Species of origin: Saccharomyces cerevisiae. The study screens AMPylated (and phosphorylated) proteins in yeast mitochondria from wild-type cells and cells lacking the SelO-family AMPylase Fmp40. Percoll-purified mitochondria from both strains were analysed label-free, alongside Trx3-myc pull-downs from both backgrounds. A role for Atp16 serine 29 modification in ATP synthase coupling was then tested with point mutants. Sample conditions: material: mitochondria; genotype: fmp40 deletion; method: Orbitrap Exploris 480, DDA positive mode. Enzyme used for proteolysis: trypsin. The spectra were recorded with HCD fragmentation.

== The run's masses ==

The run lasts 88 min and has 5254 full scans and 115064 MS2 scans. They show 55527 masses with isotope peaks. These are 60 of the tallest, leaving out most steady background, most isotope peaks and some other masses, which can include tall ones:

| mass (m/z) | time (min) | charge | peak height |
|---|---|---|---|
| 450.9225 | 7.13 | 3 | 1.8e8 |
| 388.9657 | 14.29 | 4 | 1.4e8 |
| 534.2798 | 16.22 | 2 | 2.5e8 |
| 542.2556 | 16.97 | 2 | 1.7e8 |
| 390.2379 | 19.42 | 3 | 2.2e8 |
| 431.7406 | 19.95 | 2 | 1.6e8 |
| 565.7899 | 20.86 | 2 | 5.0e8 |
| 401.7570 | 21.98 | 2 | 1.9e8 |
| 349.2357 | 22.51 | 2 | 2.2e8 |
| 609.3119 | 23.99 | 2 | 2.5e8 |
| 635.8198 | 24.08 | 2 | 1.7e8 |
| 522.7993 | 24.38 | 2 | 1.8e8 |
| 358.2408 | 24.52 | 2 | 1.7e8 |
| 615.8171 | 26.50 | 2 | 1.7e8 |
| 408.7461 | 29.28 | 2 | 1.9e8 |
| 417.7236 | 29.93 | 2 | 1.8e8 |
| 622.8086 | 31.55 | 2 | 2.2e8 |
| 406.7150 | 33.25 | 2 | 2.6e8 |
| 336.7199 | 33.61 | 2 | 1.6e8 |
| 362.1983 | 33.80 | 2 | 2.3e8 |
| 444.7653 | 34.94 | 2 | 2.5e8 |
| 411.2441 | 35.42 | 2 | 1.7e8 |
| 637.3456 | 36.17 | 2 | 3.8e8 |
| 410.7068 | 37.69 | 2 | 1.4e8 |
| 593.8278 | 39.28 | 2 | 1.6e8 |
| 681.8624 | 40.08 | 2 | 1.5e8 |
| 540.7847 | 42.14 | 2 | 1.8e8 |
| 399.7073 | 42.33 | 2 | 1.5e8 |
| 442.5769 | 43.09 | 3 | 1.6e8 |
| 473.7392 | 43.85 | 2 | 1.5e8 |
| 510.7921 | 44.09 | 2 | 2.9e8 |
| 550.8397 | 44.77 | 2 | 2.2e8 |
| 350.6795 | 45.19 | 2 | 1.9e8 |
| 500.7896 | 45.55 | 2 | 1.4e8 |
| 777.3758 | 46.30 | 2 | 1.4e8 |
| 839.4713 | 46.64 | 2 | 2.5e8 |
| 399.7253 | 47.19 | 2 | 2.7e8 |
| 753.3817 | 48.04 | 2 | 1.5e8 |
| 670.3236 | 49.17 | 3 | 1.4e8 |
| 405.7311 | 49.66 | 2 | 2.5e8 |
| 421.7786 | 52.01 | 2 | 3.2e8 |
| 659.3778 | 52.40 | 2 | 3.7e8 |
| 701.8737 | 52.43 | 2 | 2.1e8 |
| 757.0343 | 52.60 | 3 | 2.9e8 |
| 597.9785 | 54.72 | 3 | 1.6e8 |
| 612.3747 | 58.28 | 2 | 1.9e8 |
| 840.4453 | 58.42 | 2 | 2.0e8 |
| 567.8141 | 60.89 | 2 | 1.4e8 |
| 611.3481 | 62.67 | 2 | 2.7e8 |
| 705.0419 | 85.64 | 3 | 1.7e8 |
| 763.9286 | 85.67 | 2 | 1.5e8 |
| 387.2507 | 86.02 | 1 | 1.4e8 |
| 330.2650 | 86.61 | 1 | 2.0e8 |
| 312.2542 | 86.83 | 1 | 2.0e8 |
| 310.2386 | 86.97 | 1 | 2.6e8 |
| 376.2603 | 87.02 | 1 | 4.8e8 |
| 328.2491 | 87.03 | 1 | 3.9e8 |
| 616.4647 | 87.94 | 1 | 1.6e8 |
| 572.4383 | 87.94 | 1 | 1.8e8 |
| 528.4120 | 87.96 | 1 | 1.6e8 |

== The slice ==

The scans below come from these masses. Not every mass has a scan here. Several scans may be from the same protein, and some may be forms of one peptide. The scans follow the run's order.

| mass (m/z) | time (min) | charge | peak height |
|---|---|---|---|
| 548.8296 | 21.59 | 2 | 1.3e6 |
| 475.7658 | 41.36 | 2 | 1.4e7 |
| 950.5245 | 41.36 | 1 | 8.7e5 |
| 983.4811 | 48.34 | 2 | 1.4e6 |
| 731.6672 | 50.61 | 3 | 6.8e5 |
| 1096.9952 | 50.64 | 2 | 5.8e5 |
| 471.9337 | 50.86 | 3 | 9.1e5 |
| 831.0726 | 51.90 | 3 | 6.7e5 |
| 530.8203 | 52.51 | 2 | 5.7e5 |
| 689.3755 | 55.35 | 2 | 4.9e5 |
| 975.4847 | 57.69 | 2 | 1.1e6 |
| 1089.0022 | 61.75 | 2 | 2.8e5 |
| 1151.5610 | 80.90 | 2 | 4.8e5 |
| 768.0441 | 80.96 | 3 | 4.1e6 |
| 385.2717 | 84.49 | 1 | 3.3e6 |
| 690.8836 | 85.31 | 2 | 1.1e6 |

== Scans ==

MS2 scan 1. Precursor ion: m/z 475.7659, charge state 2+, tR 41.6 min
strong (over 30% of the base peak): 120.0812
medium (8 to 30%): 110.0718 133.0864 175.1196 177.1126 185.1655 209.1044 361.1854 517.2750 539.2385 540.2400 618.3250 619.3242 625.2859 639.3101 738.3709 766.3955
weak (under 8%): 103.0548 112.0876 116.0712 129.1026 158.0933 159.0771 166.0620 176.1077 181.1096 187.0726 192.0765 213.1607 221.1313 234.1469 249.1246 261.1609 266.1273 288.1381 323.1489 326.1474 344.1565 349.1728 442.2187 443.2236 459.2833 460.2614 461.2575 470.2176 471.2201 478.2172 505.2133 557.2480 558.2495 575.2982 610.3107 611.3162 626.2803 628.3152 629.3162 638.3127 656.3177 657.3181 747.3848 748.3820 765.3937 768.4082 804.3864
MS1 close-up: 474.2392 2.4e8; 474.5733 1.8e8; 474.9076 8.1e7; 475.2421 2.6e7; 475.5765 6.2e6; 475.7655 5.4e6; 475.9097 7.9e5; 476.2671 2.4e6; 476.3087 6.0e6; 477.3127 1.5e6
Labelled peaks:
120.08,imm. F
185.17,a2
738.37,y6
625.29,y5
129.10,y1-H2O
213.16,b2
234.15,y2
478.22,y4
349.17,y3
Sequence: LVIFEDSK
Probability: 0.99
From: Probable electron transfer flavoprotein subunit alpha, mitochondrial (AIM45, Q12480)

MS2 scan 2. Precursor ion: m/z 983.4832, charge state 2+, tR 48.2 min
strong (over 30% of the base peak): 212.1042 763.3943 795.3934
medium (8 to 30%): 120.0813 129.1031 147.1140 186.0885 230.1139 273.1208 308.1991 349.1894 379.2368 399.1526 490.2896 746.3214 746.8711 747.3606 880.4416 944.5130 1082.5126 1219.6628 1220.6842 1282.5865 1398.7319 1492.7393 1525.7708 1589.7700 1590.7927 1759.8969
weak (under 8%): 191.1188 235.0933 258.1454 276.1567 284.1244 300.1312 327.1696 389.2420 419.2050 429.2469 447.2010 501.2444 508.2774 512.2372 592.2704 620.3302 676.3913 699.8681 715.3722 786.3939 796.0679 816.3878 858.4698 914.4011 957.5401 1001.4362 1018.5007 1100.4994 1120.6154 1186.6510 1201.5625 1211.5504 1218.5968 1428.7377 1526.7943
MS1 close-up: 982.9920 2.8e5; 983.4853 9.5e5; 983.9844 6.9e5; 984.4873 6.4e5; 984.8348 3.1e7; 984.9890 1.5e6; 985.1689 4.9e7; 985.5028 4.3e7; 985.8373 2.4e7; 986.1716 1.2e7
Labelled peaks:
795.39,y15^2
763.39,y15-CH4SO^2
212.10,b3-H2O
120.08,imm. F
1589.77,y15
1282.59,y12
230.11,b3
1082.51,y10
1492.74,y14
746.87,y14^2
379.24,int(PPIA)
129.10,y1-H2O
147.11,y1
490.29,y4
308.20,int(PPI)
276.16,y2
1428.74,y14-CH4SO
676.39,y6
508.28,int(PPIAE)
1211.55,y11
1218.60,y12-CH4SO
389.24,y3
786.39,y15-H2O^2
258.15,y2-H2O
Sequence: ASAFPPIAEGSM[Oxidation]DSVTIEK
Probability: 0.99
From: Probable electron transfer flavoprotein subunit alpha, mitochondrial (AIM45, Q12480)

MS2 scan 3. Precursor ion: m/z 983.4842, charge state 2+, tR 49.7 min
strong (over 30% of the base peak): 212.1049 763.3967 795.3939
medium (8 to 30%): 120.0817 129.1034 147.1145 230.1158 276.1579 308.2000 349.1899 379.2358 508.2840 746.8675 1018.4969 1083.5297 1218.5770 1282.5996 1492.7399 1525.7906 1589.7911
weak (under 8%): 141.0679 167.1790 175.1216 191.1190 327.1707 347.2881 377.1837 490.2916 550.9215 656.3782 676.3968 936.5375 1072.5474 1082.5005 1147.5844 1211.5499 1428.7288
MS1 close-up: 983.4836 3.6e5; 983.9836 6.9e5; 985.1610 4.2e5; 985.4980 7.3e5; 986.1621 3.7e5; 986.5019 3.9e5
Same precursor as scan 2, but 2 min later. The peaks in common include that scan's y6, y10, y11, y12, y14, y14^2, y15 and y15^2.
Labelled peaks:
795.39,y15^2
212.10,b3-H2O
763.40,y15-CH4SO^2
120.08,imm. F
1492.74,y14
1589.79,y15
349.19,a4
1525.79,y15-CH4SO
746.87,y14^2
230.12,b3
1282.60,y12
276.16,y2
508.28,int(PPIAE)
147.11,y1
129.10,y1-H2O
308.20,int(PPI)
379.24,int(PPIA)
1082.50,y10
676.40,y6
1211.55,y11
1428.73,y14-CH4SO
490.29,y4
377.18,b4
141.07,b2-H2O
Sequence: ASAFPPIAEGSM[Oxidation]DSVTIEK
Probability: 0.99
From: Probable electron transfer flavoprotein subunit alpha, mitochondrial (AIM45, Q12480)

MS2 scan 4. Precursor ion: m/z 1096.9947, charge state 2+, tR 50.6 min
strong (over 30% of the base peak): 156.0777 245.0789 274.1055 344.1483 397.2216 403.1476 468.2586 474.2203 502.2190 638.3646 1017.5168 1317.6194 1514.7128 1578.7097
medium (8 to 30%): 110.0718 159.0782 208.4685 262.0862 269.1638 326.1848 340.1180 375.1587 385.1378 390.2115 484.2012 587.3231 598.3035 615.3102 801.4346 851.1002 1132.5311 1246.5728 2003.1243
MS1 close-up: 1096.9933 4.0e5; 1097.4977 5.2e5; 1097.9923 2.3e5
Labelled peaks:
403.15,b4
156.08,y1
502.22,b5
468.26,y5
274.11,b3
1317.62,y13
245.08,int(DE)
1017.52,y10
638.36,y7
474.22,a5
344.15,int(DEV)
1578.71,y15
397.22,y4
326.18,y3
1246.57,y12
484.20,b5-H2O
385.14,b4-H2O
159.08,b2
801.43,y8
1132.53,y11
615.31,b6
262.09,int(NM[Oxidation])
269.16,y2
110.07,imm. H
Sequence: SADEVINM[Oxidation]ANDSEYGLAAGIH
Probability: 0.99
From: Potassium-activated aldehyde dehydrogenase, mitochondrial (ALD4, P46367)

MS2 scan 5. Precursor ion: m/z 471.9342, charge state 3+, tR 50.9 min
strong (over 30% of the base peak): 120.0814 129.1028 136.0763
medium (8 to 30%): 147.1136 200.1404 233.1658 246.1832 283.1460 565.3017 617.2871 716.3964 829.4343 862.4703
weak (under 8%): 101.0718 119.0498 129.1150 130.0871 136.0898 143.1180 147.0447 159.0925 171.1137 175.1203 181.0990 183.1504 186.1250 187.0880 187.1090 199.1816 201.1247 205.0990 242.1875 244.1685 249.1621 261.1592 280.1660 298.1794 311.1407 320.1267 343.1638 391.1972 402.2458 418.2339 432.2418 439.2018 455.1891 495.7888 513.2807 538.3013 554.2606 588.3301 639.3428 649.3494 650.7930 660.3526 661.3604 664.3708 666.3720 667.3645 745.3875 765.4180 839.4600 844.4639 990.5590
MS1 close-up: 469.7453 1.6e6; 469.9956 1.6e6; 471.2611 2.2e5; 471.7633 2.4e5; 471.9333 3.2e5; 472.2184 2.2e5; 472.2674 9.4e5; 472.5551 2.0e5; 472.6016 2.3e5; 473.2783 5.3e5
Labelled peaks:
136.08,imm. Y
129.10,y1-H2O
120.08,imm. F
862.47,y8
147.11,y1
283.15,a2
246.18,y2
565.30,y5
233.17,int(FI-CO)
130.09,y1-NH3
320.13,int(FGD)
418.23,y4
664.37,y6
311.14,b2
242.19,int(IK)
261.16,int(FI)
844.46,y8-H2O
765.42,y7
298.18,int(PTV)
280.17,int(PTV-H2O)
495.79,y9^2
205.10,int(FG)
990.56,y9
201.12,int(TV)
Sequence: YFIKPTVFGDVK
Probability: 0.99
From: Potassium-activated aldehyde dehydrogenase, mitochondrial (ALD4, P46367)

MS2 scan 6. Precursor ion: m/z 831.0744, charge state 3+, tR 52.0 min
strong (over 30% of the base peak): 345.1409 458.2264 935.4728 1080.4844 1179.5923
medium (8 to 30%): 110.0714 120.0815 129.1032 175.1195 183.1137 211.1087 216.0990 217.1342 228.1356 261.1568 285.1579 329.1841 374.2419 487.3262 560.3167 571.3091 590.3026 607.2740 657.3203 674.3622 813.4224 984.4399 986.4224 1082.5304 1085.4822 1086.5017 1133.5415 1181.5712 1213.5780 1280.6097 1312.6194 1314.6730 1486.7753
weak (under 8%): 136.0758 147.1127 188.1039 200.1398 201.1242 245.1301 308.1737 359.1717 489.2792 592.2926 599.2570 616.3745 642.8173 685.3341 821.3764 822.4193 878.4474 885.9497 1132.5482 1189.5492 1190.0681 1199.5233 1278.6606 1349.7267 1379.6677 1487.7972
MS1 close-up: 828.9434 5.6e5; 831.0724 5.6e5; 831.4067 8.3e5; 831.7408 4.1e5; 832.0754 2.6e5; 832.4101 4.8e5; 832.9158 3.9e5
Labelled peaks:
1179.59,y12
935.47,y10
1082.53,y11
228.14,b2
110.07,imm. H
590.30,y12^2
217.13,int(PF-CO)
674.36,y7
216.10,int(NT)
560.32,y6
607.27,b10^2
175.12,y1
1486.78,y15
329.18,b3
120.08,imm. F
1312.62,b11
211.11,b2-NH3
878.45,y9
1132.55,y21^2
489.28,y5
245.13,int(PF)
885.95,y17^2
1278.66,y13
136.08,imm. Y
200.14,a2
1189.55,y22^2
359.17,int(PFGG)
308.17,int(HAV)
188.10,int(NT-CO)
Sequence: INTYNDFHHAVPFGGFNASGLGR
Probability: 0.99
From: Potassium-activated aldehyde dehydrogenase, mitochondrial (ALD4, P46367)

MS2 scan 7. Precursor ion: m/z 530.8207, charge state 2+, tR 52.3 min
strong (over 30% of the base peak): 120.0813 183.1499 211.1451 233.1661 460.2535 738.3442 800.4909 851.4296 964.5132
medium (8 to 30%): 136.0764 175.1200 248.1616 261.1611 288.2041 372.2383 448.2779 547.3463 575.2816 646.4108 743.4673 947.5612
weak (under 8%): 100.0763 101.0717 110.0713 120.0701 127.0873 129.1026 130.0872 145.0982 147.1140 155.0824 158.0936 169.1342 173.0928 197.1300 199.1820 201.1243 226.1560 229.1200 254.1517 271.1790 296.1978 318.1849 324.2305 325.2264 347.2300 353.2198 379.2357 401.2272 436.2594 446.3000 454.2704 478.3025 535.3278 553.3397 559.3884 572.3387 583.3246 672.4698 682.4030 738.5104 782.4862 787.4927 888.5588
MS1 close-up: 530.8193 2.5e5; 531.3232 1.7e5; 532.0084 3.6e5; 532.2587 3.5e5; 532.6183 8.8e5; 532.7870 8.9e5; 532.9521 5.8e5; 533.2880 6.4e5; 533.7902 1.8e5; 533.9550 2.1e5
Labelled peaks:
120.08,imm. F
233.17,a2
800.49,y8
947.56,y9
547.35,y5
372.24,y7^2
448.28,y4
743.47,y7
261.16,b2
646.41,y6
248.16,y2
129.10,y1-H2O
147.11,y1
254.15,int(GPV)
347.23,y3
130.09,y1-NH3
353.22,int(GPVV)
318.18,b3
296.20,int(PVV)
782.49,y8-H2O
Sequence: IFGPVVTVTK
Probability: 0.90
From: Potassium-activated aldehyde dehydrogenase, mitochondrial (ALD4, P46367)

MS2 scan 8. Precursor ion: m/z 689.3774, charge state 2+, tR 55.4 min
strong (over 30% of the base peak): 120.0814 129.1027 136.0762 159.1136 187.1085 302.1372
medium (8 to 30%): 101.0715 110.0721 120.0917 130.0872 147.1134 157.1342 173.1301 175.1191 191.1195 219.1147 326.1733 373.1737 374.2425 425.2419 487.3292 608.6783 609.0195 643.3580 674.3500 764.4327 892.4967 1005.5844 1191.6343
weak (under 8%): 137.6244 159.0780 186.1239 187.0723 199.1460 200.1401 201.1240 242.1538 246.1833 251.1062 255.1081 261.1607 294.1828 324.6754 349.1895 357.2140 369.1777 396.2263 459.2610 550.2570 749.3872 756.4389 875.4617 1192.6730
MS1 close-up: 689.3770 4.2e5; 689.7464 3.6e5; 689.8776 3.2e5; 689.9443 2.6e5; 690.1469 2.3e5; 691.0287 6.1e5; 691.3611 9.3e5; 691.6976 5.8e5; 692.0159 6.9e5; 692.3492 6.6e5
Labelled peaks:
159.11,a2
136.08,imm. Y
129.10,y1-H2O
302.14,b3
187.11,b2
147.11,y1
892.50,y7
764.43,y6
101.07,imm. Q
1191.63,y10
130.09,y1-NH3
374.24,y3
373.17,b4
1005.58,y8
487.33,y4
875.46,y7-NH3
246.18,y2
159.08,int(DA-CO)
242.15,int(LQ)
187.07,int(DA)
357.21,y3-NH3
Sequence: SVDALQNYLQVK
Probability: 0.99
From: Potassium-activated aldehyde dehydrogenase, mitochondrial (ALD4, P46367)

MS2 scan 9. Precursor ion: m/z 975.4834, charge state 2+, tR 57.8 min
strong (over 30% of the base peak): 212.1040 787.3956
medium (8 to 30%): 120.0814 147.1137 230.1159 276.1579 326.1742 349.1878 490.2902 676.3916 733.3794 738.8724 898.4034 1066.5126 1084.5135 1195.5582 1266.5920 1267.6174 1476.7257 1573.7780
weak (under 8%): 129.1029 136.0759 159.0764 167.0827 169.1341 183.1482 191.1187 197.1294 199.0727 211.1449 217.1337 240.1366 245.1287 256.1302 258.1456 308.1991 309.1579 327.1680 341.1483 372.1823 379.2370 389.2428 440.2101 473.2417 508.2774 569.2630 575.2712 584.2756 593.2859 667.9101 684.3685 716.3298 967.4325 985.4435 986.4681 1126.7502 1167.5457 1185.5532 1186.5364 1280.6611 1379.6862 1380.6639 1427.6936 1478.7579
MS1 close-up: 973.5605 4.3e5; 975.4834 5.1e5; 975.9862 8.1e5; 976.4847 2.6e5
Against scan 2, this peptide measures about 16.00 Da lighter. The peaks in common include scan 2's b3, y1, y2, y3, y4 and y6. Moved by the same mass, divided by the ion's charge: scan 2's y10 to 1066.51, y11 to 1195.56, y12 to 1266.59, y14 to 1476.73, y14^2 to 738.87.
Labelled peaks:
787.40,y15^2
212.10,b3-H2O
1573.78,y15
120.08,imm. F
1266.59,y12
1476.73,y14
1066.51,y10
490.29,y4
1195.56,y11
230.12,b3
738.87,y14^2
147.11,y1
676.39,y6
276.16,y2
379.24,int(PPIA)
308.20,int(PPI)
508.28,int(PPIAE)
129.10,y1-H2O
258.15,y2-H2O
211.14,int(PI)
389.24,y3
217.13,int(FP-CO)
1379.69,y13
183.15,int(PI-CO)
684.37,b7
159.08,b2
245.13,int(FP)
Sequence: ASAFPPIAEGSMDSVTIEK
Probability: 0.99
From: Probable electron transfer flavoprotein subunit alpha, mitochondrial (AIM45, Q12480)

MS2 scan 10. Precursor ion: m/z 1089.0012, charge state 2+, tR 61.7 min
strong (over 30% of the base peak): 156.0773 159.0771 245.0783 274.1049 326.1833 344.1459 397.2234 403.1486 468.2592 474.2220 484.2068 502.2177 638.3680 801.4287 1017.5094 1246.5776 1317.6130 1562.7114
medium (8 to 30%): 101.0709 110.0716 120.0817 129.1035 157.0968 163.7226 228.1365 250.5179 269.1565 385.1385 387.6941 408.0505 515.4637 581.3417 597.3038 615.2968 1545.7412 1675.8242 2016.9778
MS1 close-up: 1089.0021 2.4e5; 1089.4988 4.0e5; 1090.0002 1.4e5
Against scan 4, the neutral mass is about 15.99 Da lighter. Recurring here: that scan's y3, y4, y5, y7, y8, y10, y12 and y13. Shifted by that mass: that scan's y15 to 1562.71.
Labelled peaks:
403.15,b4
274.10,b3
245.08,int(DE)
502.22,b5
397.22,y4
468.26,y5
344.15,int(DEV)
156.08,y1
1562.71,y15
1246.58,y12
1317.61,y13
801.43,y8
474.22,a5
484.21,b5-H2O
638.37,y7
1017.51,y10
326.18,y3
159.08,b2
110.07,imm. H
615.30,b6
228.14,int(IN)
581.34,y6
385.14,b4-H2O
Sequence: SADEVINMANDSEYGLAAGIH
Probability: 0.99
From: Potassium-activated aldehyde dehydrogenase, mitochondrial (ALD4, P46367)

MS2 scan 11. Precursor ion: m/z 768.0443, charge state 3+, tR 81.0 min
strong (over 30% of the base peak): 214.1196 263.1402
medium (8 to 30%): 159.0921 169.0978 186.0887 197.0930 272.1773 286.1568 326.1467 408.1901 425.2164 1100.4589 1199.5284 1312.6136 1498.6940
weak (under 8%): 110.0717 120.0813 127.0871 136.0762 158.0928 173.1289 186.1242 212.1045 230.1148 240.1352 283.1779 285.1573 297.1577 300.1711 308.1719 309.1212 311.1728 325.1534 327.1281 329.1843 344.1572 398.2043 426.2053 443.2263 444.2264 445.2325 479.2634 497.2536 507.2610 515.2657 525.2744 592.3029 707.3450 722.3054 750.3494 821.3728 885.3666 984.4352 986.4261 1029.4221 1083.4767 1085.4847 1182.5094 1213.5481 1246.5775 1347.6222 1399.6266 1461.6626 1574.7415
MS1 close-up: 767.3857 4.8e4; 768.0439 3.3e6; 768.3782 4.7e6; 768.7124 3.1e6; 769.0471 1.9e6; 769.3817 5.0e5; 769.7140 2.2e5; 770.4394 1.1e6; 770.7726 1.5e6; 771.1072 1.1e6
Labelled peaks:
263.14,y2
214.12,b2
159.09,imm. W
197.09,b2-NH3
272.18,int(WI-CO)
425.22,b5-H2O
286.16,int(VW)
186.09,int(NA)
285.16,b3
186.12,a2
1461.66,y12
136.08,imm. Y
426.21,b5-NH3
311.17,int(INT-H2O)
158.09,int(NA-CO)
110.07,imm. H
515.27,int(WINT)
230.11,int(AGT)
212.10,int(AGT-H2O)
445.23,int(HHAV)
329.18,int(INT)
444.23,int(GTVW)
325.15,b4-NH3
1246.58,y10
344.16,int(NAGT)
300.17,int(WI)
1574.74,y13
308.17,int(HAV)
1347.62,y11
120.08,imm. F
525.27,b6-NH3
443.23,b5
Sequence: VNAGTVWINTYNDFHHAVPF
Probability: 0.90
From: Potassium-activated aldehyde dehydrogenase, mitochondrial (ALD4, P46367)

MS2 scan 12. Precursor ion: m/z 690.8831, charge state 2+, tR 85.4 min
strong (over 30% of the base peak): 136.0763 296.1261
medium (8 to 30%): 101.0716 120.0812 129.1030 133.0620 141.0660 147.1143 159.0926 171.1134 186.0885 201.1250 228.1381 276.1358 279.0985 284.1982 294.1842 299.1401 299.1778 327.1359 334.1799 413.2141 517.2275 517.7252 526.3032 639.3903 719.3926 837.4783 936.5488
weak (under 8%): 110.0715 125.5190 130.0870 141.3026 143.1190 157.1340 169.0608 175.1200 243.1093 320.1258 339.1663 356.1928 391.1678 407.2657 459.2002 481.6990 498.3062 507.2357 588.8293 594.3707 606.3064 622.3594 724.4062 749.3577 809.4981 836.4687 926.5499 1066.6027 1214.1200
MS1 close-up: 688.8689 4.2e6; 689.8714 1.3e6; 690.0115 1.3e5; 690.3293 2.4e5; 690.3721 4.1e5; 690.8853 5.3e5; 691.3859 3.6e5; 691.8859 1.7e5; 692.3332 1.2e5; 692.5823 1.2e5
Labelled peaks:
136.08,imm. Y
296.13,y2
133.06,y1
101.07,imm. Q
526.30,b5
639.39,b6
279.10,y2-NH3
334.18,int(GIY)
413.21,b4
284.20,int(ILG)
299.18,b3
171.11,b2
143.12,a2
498.31,a5
622.36,b6-NH3
809.50,b8
459.20,y3
Sequence: AVQNIILGIYYN
Probability: 0.99
From: Potassium-activated aldehyde dehydrogenase, mitochondrial (ALD4, P46367)

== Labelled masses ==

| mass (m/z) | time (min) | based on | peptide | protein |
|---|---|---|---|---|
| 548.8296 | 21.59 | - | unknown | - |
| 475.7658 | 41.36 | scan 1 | LVIFEDSK | AIM45 |
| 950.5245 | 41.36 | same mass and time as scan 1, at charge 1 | LVIFEDSK | AIM45 |
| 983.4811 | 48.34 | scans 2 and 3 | ASAFPPIAEGSM[Oxidation]DSVTIEK | AIM45 |
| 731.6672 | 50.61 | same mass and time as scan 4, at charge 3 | SADEVINM[Oxidation]ANDSEYGLAAGIH | ALD4 |
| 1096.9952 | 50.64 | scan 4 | SADEVINM[Oxidation]ANDSEYGLAAGIH | ALD4 |
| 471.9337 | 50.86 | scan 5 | YFIKPTVFGDVK | ALD4 |
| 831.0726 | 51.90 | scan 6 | INTYNDFHHAVPFGGFNASGLGR | ALD4 |
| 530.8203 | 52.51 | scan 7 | IFGPVVTVTK | ALD4 |
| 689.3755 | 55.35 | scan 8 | SVDALQNYLQVK | ALD4 |
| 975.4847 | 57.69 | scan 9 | ASAFPPIAEGSMDSVTIEK | AIM45 |
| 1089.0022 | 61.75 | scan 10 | SADEVINMANDSEYGLAAGIH | ALD4 |
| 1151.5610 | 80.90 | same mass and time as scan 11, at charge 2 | VNAGTVWINTYNDFHHAVPF | ALD4 |
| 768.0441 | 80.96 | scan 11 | VNAGTVWINTYNDFHHAVPF | ALD4 |
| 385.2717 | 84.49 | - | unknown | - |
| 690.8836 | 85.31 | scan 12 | AVQNIILGIYYN | ALD4 |

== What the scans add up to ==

- Scans 1, 2, 3 and 9: 2 peptides of Probable electron transfer flavoprotein subunit alpha, mitochondrial (AIM45, Q12480). These scans cover residues 83-90 and 177-195 of its 344 residues.
- Scans 4, 5, 6, 7, 8, 10, 11 and 12: 7 peptides of Potassium-activated aldehyde dehydrogenase, mitochondrial (ALD4, P46367). These scans cover residues 308-319, 401-412, 422-431, 434-454, 468-497 and 500-511 of its 519 residues.